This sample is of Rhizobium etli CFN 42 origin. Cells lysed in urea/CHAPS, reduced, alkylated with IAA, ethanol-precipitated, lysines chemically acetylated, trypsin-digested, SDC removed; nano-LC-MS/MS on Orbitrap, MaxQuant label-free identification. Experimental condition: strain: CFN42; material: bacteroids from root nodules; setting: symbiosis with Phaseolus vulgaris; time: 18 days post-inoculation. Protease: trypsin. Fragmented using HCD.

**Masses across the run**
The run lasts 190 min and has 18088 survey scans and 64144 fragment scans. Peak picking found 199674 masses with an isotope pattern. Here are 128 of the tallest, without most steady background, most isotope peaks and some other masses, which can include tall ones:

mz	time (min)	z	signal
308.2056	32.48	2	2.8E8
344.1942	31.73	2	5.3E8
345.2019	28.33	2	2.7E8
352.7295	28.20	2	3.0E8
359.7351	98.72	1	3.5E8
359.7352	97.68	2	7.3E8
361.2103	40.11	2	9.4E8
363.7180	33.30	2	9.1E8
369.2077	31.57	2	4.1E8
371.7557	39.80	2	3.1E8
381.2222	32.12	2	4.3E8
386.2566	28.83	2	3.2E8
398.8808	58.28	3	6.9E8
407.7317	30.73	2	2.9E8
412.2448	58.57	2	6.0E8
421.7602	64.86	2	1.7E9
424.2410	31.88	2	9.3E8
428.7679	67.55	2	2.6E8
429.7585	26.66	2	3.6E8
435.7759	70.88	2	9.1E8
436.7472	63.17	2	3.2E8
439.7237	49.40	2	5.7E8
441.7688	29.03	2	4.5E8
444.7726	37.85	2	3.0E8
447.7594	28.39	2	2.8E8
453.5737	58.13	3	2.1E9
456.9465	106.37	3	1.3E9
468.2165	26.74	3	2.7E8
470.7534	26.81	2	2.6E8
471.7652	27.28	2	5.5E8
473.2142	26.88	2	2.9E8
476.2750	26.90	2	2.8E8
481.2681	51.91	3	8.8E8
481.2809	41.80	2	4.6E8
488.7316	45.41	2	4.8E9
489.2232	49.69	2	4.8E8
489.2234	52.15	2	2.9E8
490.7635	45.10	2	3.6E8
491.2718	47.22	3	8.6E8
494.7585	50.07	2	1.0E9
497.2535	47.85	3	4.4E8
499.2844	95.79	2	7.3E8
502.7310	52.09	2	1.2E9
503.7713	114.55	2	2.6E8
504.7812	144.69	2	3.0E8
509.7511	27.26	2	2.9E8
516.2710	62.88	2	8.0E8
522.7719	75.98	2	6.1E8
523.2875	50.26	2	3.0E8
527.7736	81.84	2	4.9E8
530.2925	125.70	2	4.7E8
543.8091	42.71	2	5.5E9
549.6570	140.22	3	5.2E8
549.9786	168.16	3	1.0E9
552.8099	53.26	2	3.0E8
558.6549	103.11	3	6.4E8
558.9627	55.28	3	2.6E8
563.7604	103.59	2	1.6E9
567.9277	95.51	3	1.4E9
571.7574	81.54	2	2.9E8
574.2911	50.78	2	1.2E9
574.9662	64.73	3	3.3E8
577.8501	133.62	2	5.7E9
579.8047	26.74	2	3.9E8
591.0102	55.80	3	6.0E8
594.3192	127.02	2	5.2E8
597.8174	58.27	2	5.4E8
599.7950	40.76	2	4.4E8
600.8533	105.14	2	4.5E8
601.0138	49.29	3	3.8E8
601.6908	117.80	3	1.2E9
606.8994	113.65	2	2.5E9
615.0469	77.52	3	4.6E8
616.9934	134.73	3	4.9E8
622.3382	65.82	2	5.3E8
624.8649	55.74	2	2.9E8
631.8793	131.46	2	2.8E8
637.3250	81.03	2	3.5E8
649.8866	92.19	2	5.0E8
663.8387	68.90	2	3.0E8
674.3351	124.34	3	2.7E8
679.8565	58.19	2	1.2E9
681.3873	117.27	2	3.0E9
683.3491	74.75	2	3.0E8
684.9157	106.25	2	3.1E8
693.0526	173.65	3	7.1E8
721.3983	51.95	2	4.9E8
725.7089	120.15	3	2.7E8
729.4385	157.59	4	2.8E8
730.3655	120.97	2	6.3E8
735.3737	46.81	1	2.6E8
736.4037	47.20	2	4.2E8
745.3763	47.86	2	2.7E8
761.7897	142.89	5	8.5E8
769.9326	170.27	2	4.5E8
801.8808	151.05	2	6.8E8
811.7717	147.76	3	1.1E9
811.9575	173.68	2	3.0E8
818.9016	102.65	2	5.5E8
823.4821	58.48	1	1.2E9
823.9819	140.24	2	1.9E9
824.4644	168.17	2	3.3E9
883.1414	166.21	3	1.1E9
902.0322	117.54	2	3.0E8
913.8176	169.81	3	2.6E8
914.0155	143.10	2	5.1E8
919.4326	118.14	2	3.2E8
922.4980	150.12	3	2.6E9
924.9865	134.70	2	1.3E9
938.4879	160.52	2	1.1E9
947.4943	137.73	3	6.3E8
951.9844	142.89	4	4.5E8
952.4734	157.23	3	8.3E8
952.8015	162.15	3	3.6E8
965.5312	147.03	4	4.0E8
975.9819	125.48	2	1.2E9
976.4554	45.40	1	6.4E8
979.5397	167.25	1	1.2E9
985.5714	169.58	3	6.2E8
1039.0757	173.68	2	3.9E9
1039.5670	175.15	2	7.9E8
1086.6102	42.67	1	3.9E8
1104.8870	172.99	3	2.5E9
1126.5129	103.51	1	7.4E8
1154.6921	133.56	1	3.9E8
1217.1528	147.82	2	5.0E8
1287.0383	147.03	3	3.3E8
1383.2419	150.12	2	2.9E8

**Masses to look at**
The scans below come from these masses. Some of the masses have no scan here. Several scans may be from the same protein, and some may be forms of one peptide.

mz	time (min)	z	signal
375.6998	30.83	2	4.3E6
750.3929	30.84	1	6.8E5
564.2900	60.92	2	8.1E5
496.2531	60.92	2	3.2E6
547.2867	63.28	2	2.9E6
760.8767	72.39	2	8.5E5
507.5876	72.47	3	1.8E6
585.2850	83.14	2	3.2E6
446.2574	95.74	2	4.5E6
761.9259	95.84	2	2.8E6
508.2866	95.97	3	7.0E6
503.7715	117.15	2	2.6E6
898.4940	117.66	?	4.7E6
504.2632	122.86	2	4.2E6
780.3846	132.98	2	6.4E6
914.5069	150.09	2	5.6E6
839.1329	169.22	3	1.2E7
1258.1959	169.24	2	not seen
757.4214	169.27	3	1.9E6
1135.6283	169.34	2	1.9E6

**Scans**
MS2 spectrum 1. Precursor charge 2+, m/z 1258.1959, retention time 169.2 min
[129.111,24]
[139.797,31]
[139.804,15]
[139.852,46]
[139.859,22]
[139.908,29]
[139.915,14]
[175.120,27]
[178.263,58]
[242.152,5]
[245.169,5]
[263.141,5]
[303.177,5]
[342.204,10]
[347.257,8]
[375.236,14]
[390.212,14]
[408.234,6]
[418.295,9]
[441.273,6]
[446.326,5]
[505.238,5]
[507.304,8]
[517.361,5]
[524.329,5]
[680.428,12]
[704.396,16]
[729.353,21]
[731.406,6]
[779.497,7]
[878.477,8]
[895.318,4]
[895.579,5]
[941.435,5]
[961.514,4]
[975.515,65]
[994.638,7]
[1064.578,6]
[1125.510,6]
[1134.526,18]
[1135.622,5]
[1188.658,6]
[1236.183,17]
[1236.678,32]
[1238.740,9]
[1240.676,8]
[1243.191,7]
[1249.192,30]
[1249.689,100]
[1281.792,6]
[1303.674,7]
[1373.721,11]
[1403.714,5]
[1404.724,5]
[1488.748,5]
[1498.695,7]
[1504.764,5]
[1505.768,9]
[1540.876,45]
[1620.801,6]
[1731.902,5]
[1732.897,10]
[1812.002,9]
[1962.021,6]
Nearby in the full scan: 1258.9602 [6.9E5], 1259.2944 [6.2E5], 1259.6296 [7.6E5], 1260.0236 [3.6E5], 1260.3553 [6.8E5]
What each peak is:
175.120	y1 +R
375.236	y3 +SL
704.396	y6 +VTE
975.515	y9 +AAE
1620.801	y16
895.579	b9
994.638	b10 +V
1281.792	b13 +SSI
1540.876	b16 +GSD
1812.002	b19 +AAE
1249.192	prec-H2O^2
1249.689	prec-NH3^2
Peptide matches:
* RVVVTGLGIVSSIGSDAAEVTESLR (90%)
From: 3-oxoacyl-[acyl-carrier-protein] synthase 1 (fabB, Q2KE03)

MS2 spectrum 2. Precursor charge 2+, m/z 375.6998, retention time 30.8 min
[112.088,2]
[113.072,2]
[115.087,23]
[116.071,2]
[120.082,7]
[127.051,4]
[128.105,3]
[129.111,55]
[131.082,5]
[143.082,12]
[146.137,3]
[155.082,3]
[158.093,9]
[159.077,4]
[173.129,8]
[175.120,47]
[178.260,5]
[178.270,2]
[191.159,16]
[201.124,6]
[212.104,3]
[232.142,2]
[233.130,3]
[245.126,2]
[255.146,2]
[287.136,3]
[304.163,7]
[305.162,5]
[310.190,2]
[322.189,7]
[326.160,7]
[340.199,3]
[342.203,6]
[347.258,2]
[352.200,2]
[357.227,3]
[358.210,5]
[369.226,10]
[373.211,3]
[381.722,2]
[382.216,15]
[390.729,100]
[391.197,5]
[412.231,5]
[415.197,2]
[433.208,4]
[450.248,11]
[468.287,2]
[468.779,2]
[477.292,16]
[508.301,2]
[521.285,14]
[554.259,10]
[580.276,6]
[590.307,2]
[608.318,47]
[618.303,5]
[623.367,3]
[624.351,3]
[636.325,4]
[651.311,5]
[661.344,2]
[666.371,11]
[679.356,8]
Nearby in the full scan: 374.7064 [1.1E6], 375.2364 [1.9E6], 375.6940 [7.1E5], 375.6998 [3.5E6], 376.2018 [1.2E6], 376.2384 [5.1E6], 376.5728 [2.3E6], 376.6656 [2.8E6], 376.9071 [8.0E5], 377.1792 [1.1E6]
What each peak is:
175.120	y1 +R
322.189	y2 +F
450.248	y3 +Q
521.285	y4 +A
608.318	y5 +S
679.356	y6 +A
143.082	b2 +AA
158.093	y1-NH3
305.162	y2-NH3
590.307	y5-H2O
661.344	y6-H2O
212.104	b3-H2O
115.087	a2
287.136	int. SAQ
112.088	imm. R-NH3
120.082	imm. F
Peptide matches:
* AASAQFR (99%)
From: Putative pyruvate, phosphate dikinase regulatory protein (RHE_CH00001, Q2KEA1) (or a close relative)

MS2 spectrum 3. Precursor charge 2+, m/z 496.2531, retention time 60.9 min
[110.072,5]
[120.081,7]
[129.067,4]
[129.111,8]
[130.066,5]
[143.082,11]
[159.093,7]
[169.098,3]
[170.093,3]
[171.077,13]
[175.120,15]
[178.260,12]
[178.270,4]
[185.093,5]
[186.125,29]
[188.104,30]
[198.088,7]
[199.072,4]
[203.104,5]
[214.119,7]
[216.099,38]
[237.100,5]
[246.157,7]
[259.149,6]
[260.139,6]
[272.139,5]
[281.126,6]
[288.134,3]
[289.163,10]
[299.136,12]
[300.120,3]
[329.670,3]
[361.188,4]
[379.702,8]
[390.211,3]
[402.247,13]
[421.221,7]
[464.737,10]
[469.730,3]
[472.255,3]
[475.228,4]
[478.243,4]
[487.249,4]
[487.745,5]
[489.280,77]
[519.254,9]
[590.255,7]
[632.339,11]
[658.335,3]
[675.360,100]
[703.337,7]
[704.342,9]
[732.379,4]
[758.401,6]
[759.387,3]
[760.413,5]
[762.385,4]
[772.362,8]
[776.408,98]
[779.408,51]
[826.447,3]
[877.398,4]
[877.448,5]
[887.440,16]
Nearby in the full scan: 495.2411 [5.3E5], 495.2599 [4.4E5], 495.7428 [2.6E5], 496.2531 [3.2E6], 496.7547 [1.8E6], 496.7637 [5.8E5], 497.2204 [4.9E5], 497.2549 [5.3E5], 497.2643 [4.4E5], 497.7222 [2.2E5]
What each peak is:
175.120	y1 +R
289.163	y2 +N
402.247	y3 +I
489.280	y4 +S
675.360	y5 +W
776.408	y6 +T
216.099	b2 +NT
590.255	b5 +TWS
703.337	b6 +I
272.139	y2-NH3
472.255	y4-NH3
658.335	y5-NH3
329.670	y5-NH3^2
758.401	y6-H2O
759.387	y6-NH3
379.702	y6-H2O^2
198.088	b2-H2O
199.072	b2-NH3
299.136	b3-H2O
300.120	b3-NH3
188.104	a2
487.249	prec-H2O^2
487.745	prec-NH3^2
185.093	int. TT-H2O
203.104	int. TT
260.139	int. TW-CO
288.134	int. TW
159.093	imm. W
Peptide matches:
* NTTWSINR (99%)
From: General L-amino acid ABC transporter, substrate-binding protein (aapJ, Q2K902)

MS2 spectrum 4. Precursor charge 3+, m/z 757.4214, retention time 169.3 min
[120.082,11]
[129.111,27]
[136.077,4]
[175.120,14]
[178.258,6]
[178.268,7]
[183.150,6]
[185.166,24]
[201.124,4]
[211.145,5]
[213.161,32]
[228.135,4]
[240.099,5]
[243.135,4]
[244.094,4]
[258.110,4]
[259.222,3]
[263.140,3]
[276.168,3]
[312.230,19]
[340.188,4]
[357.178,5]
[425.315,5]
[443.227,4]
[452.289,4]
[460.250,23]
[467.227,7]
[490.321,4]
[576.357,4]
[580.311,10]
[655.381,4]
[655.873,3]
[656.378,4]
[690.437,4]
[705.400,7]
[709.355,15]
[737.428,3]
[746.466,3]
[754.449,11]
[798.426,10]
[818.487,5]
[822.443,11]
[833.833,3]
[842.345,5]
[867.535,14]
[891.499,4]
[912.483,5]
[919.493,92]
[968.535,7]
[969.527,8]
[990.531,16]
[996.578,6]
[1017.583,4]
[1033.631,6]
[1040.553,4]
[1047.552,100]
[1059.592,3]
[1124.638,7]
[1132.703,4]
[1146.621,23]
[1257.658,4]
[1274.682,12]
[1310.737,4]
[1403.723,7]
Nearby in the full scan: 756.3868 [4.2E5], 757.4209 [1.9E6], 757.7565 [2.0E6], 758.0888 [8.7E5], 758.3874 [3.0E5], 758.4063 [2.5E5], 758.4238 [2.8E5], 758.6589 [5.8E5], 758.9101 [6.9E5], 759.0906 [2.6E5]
What each peak is:
175.120	y1 +R
467.227	y3 +YE
580.311	y4 +L
709.355	y5 +E
822.443	y6 +L
919.493	y7 +P
460.250	y7^2
990.531	y8 +A
1047.552	y9 +G
1146.621	y10 +V
1274.682	y11 +Q
1403.723	y12 +E
213.161	b2 +IV
312.230	b3 +V
425.315	b4 +L
754.449	b8
867.535	b9 +I
996.578	b10 +E
1124.638	b11 +Q
1257.658	y11-NH3
737.428	b8-NH3
185.166	a2
183.150	int. PL-CO
201.124	int. LS
211.145	int. PL
228.135	int. NI
240.099	int. EQ-H2O
243.135	int. IE
258.110	int. EQ
340.188	int. PLE
357.178	int. NIE
136.077	imm. Y
Peptide matches:
* IVVLSAGNIEQVGAPLELYER (99%)
From: Alpha-glucoside ABC transporter, ATP-binding protein (aglK, Q2KCC0)

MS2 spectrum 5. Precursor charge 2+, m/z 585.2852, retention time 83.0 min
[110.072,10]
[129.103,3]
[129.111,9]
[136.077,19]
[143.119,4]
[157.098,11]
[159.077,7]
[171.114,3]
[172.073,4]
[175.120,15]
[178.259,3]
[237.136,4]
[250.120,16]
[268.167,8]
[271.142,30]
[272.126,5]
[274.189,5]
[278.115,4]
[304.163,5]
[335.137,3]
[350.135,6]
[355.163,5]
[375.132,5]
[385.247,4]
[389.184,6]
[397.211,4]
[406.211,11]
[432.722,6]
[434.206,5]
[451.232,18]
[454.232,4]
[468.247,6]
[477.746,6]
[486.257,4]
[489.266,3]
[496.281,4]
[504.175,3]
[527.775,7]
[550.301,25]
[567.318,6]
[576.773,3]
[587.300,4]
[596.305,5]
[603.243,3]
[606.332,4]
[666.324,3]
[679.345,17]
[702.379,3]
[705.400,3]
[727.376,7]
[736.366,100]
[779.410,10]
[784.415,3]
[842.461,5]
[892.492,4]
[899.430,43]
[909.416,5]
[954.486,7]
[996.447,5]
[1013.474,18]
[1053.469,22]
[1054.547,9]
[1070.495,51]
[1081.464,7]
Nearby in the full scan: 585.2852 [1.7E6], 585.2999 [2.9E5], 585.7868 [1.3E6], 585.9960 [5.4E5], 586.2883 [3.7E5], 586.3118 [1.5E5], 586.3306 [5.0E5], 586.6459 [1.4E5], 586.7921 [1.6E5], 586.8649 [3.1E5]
What each peak is:
175.120	y1 +R
304.163	y2 +E
451.232	y3 +F
550.301	y4 +V
679.345	y5 +E
736.366	y6 +G
899.430	y7 +Y
1013.474	y8 +N
1070.495	y9 +G
157.098	b2 +VG
271.142	b3 +N
434.206	b4 +Y
996.447	y8-NH3
1053.469	y9-NH3
603.243	b6-NH3
129.103	a2
406.211	a4
576.773	prec-NH3^2
172.073	int. GN
250.120	int. NY-CO
278.115	int. NY
335.137	int. GNY
350.135	int. YGE
136.077	imm. Y
Peptide matches:
* VGNYGEVFER (99%)
From: General L-amino acid ABC transporter, substrate-binding protein (aapJ, Q2K902)

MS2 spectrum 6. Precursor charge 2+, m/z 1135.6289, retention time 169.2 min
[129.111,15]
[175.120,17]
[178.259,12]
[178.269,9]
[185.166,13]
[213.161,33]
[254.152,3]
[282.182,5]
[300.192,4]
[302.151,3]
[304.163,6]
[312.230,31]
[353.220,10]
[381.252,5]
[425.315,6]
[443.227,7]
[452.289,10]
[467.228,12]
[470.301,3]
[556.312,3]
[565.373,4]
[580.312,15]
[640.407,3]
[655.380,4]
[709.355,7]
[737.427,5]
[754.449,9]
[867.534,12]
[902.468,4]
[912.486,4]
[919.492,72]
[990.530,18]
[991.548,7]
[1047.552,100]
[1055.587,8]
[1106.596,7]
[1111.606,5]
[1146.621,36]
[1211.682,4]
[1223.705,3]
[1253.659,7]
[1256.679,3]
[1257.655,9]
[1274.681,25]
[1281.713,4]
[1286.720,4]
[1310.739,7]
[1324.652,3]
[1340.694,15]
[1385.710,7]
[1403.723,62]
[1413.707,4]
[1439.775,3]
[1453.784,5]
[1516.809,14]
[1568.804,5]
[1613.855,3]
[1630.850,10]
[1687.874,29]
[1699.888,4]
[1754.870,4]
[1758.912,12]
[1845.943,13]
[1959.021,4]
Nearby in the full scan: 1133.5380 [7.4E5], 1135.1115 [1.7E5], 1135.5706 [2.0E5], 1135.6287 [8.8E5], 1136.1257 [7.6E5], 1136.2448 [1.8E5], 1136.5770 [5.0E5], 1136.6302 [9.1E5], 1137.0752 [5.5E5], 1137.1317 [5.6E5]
The same neutral mass as scan 4, in a different charge state and at about the same time. Recurring here: that scan's y4, y5, y7, y8, y9, y10, y11 and y12.
What each peak is:
175.120	y1 +R
304.163	y2 +E
467.228	y3 +Y
580.312	y4 +L
709.355	y5 +E
919.492	y7 +PL
990.530	y8 +A
1047.552	y9 +G
1146.621	y10 +V
1274.681	y11 +Q
1403.723	y12 +E
1516.809	y13 +I
1630.850	y14 +N
1687.874	y15 +G
1758.912	y16 +A
1845.943	y17 +S
1959.021	y18 +L
213.161	b2 +IV
312.230	b3 +V
425.315	b4 +L
640.407	b7 +SAG
754.449	b8 +N
867.534	b9 +I
1223.705	b12 +EQV
902.468	y7-NH3
1256.679	y11-H2O
1257.655	y11-NH3
1385.710	y12-H2O
565.373	b6-H2O
737.427	b8-NH3
185.166	a2
282.182	int. APL
300.192	int. VLS
Peptide matches:
* IVVLSAGNIEQVGAPLELYER (99%)
From: Alpha-glucoside ABC transporter, ATP-binding protein (aglK, Q2KCC0)

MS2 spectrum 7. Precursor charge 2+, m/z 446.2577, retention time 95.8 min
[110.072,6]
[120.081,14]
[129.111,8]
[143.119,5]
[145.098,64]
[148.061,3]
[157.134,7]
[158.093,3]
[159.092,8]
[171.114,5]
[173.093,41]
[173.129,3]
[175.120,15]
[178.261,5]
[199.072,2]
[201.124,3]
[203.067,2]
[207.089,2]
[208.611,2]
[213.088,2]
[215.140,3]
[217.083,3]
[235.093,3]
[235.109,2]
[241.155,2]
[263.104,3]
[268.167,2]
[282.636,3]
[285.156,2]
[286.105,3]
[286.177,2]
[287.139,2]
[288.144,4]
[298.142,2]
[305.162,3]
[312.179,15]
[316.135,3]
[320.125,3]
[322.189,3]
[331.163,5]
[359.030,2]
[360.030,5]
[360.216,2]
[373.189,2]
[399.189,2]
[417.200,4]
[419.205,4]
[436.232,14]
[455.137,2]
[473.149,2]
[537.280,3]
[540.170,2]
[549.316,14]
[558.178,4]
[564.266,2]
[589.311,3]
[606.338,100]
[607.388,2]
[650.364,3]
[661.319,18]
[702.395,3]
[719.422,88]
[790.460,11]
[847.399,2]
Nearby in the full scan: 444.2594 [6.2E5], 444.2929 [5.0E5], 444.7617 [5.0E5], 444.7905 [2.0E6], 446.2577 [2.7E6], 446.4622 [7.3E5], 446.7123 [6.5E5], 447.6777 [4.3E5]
What each peak is:
175.120	y1 +R
322.189	y2 +F
436.232	y3 +N
549.316	y4 +L
606.338	y5 +G
719.422	y6 +L
360.216	y6^2
790.460	y7 +A
173.093	b2 +TA
286.177	b3 +L
158.093	y1-NH3
305.162	y2-NH3
419.205	y3-NH3
589.311	y5-NH3
702.395	y6-NH3
268.167	b3-H2O
145.098	a2
143.119	int. LG-CO
171.114	int. LG
285.156	int. GLN
120.081	imm. F
Peptide matches:
* TALGLNFR (99%)
From: General L-amino acid ABC transporter, substrate-binding protein (aapJ, Q2K902)

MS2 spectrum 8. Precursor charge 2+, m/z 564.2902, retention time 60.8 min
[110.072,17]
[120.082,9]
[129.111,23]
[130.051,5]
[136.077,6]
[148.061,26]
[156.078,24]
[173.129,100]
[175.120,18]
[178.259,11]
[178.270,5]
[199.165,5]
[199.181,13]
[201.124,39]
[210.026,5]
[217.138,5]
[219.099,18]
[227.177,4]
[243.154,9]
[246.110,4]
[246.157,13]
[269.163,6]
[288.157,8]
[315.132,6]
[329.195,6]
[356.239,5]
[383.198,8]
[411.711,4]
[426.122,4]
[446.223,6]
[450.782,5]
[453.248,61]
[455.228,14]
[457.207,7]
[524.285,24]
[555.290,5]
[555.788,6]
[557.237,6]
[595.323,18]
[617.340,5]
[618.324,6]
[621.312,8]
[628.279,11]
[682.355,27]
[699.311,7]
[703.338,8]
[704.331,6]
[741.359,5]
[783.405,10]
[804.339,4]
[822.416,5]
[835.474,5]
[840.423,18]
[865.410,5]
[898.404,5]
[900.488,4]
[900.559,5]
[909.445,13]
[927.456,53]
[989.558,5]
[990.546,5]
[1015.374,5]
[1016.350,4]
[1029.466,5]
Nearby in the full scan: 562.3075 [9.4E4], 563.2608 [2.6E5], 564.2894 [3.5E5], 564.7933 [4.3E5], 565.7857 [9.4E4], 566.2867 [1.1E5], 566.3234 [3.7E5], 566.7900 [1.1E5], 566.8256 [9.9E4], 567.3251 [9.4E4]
What each peak is:
156.078	y1 +H
269.163	y2 +L
453.248	y4 +PS
524.285	y5 +A
595.323	y6 +A
682.355	y7 +S
783.405	y8 +T
840.423	y9 +G
927.456	y10 +S
201.124	b2 +SL
288.157	b3 +S
446.223	b5 +GT
383.198	y8-H2O^2
822.416	y9-H2O
411.711	y9-H2O^2
909.445	y10-H2O
455.228	y10-H2O^2
173.129	a2
555.290	prec-H2O^2
246.110	int. SGT
110.072	imm. H
555.788	prec-H2O^2 M+1
Peptide matches:
* SLSGTSAAPSLH (99%)
From: Hypothetical conserved membrane protein (RHE_CH02390, Q2K7L6)

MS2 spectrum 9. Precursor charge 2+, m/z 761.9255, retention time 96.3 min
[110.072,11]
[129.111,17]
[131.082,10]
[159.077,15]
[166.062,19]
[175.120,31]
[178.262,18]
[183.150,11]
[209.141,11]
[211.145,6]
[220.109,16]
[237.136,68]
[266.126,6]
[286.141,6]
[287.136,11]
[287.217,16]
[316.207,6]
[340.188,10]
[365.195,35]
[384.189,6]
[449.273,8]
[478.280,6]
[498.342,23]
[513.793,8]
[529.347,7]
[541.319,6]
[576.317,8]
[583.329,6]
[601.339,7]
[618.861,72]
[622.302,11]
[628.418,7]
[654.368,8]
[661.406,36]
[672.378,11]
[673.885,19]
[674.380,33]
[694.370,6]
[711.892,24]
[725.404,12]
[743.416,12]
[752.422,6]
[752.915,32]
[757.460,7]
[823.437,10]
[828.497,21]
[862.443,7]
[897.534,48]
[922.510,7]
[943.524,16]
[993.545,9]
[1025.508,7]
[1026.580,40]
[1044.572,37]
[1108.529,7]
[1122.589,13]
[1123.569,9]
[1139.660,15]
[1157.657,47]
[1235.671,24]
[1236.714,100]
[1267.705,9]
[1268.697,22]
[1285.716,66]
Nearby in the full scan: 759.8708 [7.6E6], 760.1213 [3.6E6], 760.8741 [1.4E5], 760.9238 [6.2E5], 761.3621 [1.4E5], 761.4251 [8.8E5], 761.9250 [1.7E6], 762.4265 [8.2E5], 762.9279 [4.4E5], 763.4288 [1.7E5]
What each peak is:
175.120	y1 +R
498.342	y4 +PLI
661.406	y5 +Y
897.534	y7 +HV
449.273	y7^2
1026.580	y8 +E
513.793	y8^2
1139.660	y9 +I
1236.714	y10 +P
618.861	y10^2
159.077	b2 +SA
287.136	b3 +Q
384.189	b4 +P
862.443	b8
1025.508	b9 +Y
673.885	y11-H2O^2
674.380	y11-NH3^2
131.082	a2
752.915	prec-H2O^2
183.150	int. PI-CO
211.145	int. PI
340.188	int. PIE
576.317	int. PIEHV
110.072	imm. H
Peptide matches:
* SAQPIEHVYPLIR (99%)
From: Putative pyruvate, phosphate dikinase regulatory protein (RHE_CH00001, Q2KEA1) (or a close relative)
Likely co-fragmented peptide: VHQLTDAEVLQIR [z=2] - b2 237.136, b3 365.195, b4 478.280, y4 529.347, y5 628.418, y6 757.460, y7 828.497, y8 943.524, y9 1044.572, y10 1157.657, y11 1285.716

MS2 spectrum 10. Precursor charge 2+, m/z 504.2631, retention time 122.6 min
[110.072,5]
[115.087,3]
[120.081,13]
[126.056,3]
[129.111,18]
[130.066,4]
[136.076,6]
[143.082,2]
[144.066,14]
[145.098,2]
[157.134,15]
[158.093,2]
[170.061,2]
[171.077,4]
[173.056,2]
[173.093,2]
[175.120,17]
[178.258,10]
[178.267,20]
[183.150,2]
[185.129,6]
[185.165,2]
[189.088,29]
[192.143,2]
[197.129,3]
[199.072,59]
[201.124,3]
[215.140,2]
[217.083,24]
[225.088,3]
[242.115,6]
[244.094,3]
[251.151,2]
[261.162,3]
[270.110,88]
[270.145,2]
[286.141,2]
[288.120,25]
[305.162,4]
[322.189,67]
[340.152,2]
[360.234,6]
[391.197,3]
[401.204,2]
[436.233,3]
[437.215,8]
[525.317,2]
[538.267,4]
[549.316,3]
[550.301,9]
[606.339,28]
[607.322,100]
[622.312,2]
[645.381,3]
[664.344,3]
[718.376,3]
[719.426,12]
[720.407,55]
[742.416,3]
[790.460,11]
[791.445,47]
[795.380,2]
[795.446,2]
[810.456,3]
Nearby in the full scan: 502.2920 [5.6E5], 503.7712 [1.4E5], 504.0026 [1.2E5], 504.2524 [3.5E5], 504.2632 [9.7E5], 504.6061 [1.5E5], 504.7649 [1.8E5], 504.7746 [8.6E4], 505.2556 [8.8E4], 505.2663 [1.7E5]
What each peak is:
175.120	y1 +R
322.189	y2 +F
437.215	y3 +N[Deamidated]
550.301	y4 +L
607.322	y5 +G
720.407	y6 +L
791.445	y7 +A
217.083	b2 +DT
288.120	b3 +A
401.204	b4 +L
158.093	y1-NH3
305.162	y2-NH3
199.072	b2-H2O
270.110	b3-H2O
189.088	a2
145.098	int. TA-CO
157.134	int. AL-CO
173.093	int. TA
185.129	int. AL
286.141	int. GLN[Deamidated]
120.081	imm. F
Peptide matches:
* DTALGLN[Deamidated]FR (99%)
From: General L-amino acid ABC transporter, substrate-binding protein (aapJ, Q2K902)

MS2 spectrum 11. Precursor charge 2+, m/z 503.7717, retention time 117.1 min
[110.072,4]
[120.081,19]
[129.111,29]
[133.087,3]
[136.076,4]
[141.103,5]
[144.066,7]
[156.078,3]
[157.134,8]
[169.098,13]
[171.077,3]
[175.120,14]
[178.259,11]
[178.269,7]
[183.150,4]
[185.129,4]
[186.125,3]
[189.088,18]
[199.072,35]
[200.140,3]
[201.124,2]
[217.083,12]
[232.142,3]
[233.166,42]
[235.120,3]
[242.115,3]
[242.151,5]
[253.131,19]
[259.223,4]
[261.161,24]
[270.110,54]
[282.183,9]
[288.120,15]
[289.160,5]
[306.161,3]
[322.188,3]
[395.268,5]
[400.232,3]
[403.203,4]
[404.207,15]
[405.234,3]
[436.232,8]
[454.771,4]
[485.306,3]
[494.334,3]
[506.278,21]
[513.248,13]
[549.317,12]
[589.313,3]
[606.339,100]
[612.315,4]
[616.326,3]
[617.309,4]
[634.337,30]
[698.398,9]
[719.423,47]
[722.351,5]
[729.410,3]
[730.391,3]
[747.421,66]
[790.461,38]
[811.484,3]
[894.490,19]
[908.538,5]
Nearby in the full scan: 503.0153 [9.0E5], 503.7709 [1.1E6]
Relative to scan 10, this peptide measures about 0.98 Da lighter. Shared peaks include that scan's b2, b3, y1 and y2. Moved by the same mass: scan 10's y3 to 436.232, y4 to 549.317, y5 to 606.339, y6 to 719.423, y7 to 790.461.
What each peak is:
175.120	y1 +R
322.188	y2 +F
436.232	y3 +N
549.317	y4 +L
606.339	y5 +G
719.423	y6 +L
790.461	y7 +A
217.083	b2 +DT
288.120	b3 +A
589.313	y5-NH3
199.072	b2-H2O
270.110	b3-H2O
189.088	a2
157.134	int. AL-CO
185.129	int. AL
242.151	int. ALG
120.081	imm. F
Peptide matches:
* DTALGLNFR (99%)
From: General L-amino acid ABC transporter, substrate-binding protein (aapJ, Q2K902)
Likely co-fragmented peptide: LFLQTVMR [z=2] - b2 261.161, y2 306.161, y4 506.278, y5 634.337, y6 747.421, y7 894.490

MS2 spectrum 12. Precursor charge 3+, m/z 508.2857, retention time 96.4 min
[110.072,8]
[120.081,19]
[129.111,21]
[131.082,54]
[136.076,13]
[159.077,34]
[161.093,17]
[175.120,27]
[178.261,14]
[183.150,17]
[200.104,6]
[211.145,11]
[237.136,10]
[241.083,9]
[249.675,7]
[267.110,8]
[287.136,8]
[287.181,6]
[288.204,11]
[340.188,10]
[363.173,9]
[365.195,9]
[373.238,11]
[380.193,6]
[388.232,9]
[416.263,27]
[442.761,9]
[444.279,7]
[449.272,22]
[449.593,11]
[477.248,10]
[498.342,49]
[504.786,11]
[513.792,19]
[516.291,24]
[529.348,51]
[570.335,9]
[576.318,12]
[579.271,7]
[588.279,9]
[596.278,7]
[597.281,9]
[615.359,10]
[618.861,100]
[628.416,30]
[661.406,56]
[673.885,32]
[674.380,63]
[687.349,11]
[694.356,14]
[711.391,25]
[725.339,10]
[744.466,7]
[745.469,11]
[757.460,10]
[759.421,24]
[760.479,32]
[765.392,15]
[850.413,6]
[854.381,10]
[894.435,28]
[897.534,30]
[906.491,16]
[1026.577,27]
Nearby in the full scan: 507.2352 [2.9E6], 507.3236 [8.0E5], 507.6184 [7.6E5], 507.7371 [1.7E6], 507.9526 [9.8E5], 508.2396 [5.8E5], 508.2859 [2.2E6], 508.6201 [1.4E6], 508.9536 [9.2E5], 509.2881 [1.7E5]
The same neutral mass as scan 9, in a different charge state and at about the same time. Recurring here: that scan's y1, y4, y5, y7, y7^2, y8, y8^2 and y10^2.
What each peak is:
175.120	y1 +R
288.204	y2 +I
498.342	y4 +PL
249.675	y4^2
661.406	y5 +Y
760.479	y6 +V
897.534	y7 +H
449.272	y7^2
1026.577	y8 +E
513.792	y8^2
570.335	y9^2 +I
618.861	y10^2 +P
159.077	b2 +SA
287.136	b3 +Q
504.786	y8-H2O^2
673.885	y11-H2O^2
674.380	y11-NH3^2
131.082	a2
183.150	int. PI-CO
200.104	int. AQ
211.145	int. PI
237.136	int. HV
267.110	int. EH
340.188	int. PIE
380.193	int. IEH
477.248	int. PIEH
576.318	int. PIEHV
110.072	imm. H
136.076	imm. Y
Peptide matches:
* SAQPIEHVYPLIR (99%)
From: Putative pyruvate, phosphate dikinase regulatory protein (RHE_CH00001, Q2KEA1) (or a close relative)

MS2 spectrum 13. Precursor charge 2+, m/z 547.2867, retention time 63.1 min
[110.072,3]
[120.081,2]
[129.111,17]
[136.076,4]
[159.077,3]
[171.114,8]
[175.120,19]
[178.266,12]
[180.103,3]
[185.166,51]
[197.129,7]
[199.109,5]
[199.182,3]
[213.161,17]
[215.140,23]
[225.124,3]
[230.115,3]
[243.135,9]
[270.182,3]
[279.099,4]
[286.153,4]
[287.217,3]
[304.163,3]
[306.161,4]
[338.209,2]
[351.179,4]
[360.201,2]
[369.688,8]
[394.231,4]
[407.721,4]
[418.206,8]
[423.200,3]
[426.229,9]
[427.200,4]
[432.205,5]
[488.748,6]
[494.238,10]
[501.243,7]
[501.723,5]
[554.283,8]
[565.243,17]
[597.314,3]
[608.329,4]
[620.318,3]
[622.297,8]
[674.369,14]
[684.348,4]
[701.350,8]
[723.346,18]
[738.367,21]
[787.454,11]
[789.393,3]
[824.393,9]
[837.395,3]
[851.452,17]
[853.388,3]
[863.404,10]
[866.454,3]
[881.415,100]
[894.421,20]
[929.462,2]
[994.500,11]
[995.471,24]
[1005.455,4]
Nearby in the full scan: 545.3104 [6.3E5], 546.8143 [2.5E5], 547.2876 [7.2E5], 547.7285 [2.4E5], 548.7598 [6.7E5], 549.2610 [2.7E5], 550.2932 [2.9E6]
What each peak is:
175.120	y1 +R
494.238	y4 +GFD
622.297	y5 +Q
723.346	y6 +T
824.393	y7 +T
881.415	y8 +G
994.500	y9 +L
213.161	b2 +VL
270.182	b3 +G
863.404	y8-H2O
432.205	y8-H2O^2
488.748	y9-H2O^2
185.166	a2
159.077	int. GT
171.114	int. LG
230.115	int. TQ
120.081	imm. F
Peptide matches:
* VLGTTQGFDR (99%)
From: Putative pyruvate, phosphate dikinase regulatory protein (RHE_CH00001, Q2KEA1)
Likely co-fragmented peptide: YDIFGHGGAR [z=2] - b2 279.099, y4 360.201, y6 554.283, y7 701.350, y9 929.462

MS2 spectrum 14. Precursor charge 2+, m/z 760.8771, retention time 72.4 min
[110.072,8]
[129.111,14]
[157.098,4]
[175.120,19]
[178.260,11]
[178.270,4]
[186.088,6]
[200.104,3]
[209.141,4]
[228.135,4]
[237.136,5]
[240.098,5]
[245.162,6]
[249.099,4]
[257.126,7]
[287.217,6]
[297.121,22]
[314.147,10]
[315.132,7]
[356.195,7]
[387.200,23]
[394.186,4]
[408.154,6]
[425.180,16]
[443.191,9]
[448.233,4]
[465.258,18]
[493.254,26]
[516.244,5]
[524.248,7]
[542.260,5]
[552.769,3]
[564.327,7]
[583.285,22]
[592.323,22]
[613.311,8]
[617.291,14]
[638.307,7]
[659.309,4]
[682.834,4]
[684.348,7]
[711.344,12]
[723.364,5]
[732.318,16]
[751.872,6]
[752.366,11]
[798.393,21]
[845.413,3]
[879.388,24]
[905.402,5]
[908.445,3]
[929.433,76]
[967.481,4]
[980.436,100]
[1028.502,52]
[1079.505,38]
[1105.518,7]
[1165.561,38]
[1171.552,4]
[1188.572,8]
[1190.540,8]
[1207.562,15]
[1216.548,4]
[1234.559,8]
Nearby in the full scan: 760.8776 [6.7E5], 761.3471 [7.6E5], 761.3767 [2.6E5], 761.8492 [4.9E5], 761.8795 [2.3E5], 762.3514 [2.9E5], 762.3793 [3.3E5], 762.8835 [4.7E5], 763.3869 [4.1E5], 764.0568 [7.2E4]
What each peak is:
175.120	y1 +R
613.311	y5
684.348	y6 +A
798.393	y7 +N
929.433	y8 +M
1028.502	y9 +V
1165.561	y10 +H
583.285	y10^2
682.834	y12^2 +AQ
711.344	y13^2 +G
157.098	b2 +VG
228.135	b3 +A
356.195	b4 +Q
493.254	b5 +H
592.323	b6 +V
723.364	b7 +M
908.445	b9 +NA
638.307	b12^2 +GYF
465.258	a5
564.327	a6
751.872	prec-H2O^2
752.366	prec-NH3^2
186.088	int. NA
200.104	int. AQ
209.141	int. HV-CO
237.136	int. HV
257.126	int. GAQ
394.186	int. GAQH
110.072	imm. H
Peptide matches:
* VGAQHVMNAGYFAR (99%)
From: Putative pyruvate, phosphate dikinase regulatory protein (RHE_CH00001, Q2KEA1) (or a close relative)
Likely co-fragmented peptide: EGQQVTFDTEPDR [z=2] - b3 315.132, y3 387.200, b4 443.191, y4 516.244, b5 542.260, y5 617.291, y6 732.318, y7 879.388, b8 905.402, y8 980.436, y9 1079.505, y10 1207.562

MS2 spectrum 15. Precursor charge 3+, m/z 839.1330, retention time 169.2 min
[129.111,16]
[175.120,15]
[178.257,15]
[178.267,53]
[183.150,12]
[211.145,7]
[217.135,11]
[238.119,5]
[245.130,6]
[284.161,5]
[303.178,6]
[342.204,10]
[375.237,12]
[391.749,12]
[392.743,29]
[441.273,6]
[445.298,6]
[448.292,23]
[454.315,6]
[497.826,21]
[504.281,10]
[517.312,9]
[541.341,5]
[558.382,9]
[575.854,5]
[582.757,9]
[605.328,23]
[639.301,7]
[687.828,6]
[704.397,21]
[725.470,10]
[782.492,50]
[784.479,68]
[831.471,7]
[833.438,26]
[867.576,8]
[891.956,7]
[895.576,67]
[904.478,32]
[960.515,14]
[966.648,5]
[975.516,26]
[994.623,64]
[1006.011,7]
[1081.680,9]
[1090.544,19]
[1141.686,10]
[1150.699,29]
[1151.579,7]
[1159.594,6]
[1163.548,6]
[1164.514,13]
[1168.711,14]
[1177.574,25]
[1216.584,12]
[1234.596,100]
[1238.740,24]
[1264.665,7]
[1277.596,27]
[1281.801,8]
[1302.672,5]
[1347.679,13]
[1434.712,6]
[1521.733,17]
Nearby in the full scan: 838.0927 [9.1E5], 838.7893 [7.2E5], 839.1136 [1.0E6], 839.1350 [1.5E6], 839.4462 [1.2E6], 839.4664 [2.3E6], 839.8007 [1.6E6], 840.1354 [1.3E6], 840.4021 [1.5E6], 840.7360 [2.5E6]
The same neutral mass as scan 1, at another charge and at about the same time. Shared peaks include that scan's b9, b13, y1, y3, y6 and y9.
What each peak is:
175.120	y1 +R
375.237	y3 +SL
504.281	y4 +E
605.328	y5 +T
704.397	y6 +V
833.438	y7 +E
904.478	y8 +A
975.516	y9 +A
1090.544	y10 +D
1177.574	y11 +S
1234.596	y12 +G
1347.679	y13 +I
1434.712	y14 +S
1521.733	y15 +S
454.315	b4
725.470	b7 +TGL
782.492	b8 +G
391.749	b8^2
895.576	b9 +I
448.292	b9^2
497.826	b10^2 +V
1081.680	b11 +S
541.341	b11^2
1168.711	b12 +S
1281.801	b13 +I
1216.584	y12-H2O
1150.699	b12-H2O
575.854	b12-H2O^2
867.576	a9
Peptide matches:
* RVVVTGLGIVSSIGSDAAEVTESLR (99%)
From: 3-oxoacyl-[acyl-carrier-protein] synthase 1 (fabB, Q2KE03)

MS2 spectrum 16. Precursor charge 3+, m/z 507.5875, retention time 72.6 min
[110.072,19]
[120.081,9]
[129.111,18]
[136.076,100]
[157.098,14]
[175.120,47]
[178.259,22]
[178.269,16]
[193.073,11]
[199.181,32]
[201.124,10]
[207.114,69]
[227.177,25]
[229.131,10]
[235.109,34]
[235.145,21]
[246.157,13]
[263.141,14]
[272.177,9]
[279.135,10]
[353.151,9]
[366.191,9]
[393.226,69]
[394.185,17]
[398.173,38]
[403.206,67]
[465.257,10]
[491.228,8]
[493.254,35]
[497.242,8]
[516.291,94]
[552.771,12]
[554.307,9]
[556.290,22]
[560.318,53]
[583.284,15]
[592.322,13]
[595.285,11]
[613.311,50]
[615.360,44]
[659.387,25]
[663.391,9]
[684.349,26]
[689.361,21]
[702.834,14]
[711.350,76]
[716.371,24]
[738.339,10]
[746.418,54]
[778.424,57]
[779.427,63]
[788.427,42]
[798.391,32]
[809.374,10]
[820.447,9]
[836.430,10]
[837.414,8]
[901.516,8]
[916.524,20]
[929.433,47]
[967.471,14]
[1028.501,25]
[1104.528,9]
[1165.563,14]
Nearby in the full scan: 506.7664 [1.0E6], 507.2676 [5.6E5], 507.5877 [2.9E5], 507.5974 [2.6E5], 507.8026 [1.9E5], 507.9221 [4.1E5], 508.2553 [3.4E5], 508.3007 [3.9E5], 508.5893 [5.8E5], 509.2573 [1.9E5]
Same neutral mass as scan 14, in a different charge state and at about the same time. Recurring here: scan 14's y5, y6, y7, y8, y9, y10, y10^2 and y13^2.
What each peak is:
175.120	y1 +R
246.157	y2 +A
393.226	y3 +F
556.290	y4 +Y
613.311	y5 +G
684.349	y6 +A
798.391	y7 +N
929.433	y8 +M
1028.501	y9 +V
1165.563	y10 +H
583.284	y10^2
711.350	y13^2 +GAQ
157.098	b2 +VG
493.254	b5 +AQH
592.322	b6 +V
837.414	b8 +MN
229.131	y2-NH3
702.834	y13-NH3^2
465.257	a5
394.185	int. GAQH
110.072	imm. H
120.081	imm. F
136.076	imm. Y
Peptide matches:
* VGAQHVMNAGYFAR (99%)
From: Putative pyruvate, phosphate dikinase regulatory protein (RHE_CH00001, Q2KEA1) (or a close relative)

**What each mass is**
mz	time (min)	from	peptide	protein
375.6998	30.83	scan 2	AASAQFR	RHE_CH00001 (or a close relative)
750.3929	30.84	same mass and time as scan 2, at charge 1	AASAQFR	RHE_CH00001 (or a close relative)
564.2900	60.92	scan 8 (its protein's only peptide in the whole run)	SLSGTSAAPSLH	Hypothetical conserved membrane protein (Q2K7L6) (rests on one peptide)
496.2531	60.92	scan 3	NTTWSINR	aapJ
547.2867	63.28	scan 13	VLGTTQGFDR	RHE_CH00001
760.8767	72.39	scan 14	VGAQHVMNAGYFAR	RHE_CH00001 (or a close relative)
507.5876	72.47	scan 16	VGAQHVMNAGYFAR	RHE_CH00001 (or a close relative)
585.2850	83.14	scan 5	VGNYGEVFER	aapJ
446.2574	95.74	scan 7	TALGLNFR	aapJ
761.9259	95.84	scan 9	SAQPIEHVYPLIR	RHE_CH00001 (or a close relative)
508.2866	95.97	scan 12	SAQPIEHVYPLIR	RHE_CH00001 (or a close relative)
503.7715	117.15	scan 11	DTALGLNFR	aapJ
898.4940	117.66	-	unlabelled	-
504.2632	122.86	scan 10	DTALGLN[Deamidated]FR	aapJ
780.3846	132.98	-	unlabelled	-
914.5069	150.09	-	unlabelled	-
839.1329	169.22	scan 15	RVVVTGLGIVSSIGSDAAEVTESLR	fabB
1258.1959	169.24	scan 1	RVVVTGLGIVSSIGSDAAEVTESLR	fabB
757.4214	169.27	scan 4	IVVLSAGNIEQVGAPLELYER	aglK
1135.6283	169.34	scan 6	IVVLSAGNIEQVGAPLELYER	aglK

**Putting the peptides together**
- Scans 2, 9, 12, 13, 14 and 16: 4 peptides of Putative pyruvate, phosphate dikinase regulatory protein (RHE_CH00001, Q2KEA1). These scans cover residues 27-46, 112-125 and 214-223 of its 273 residues. 3 of the peptides could also come from a close relative.
- Scans 3, 5, 7, 10 and 11: 4 peptides of General L-amino acid ABC transporter, substrate-binding protein (aapJ, Q2K902). These scans cover residues 110-126 and 309-318 of its 348 residues.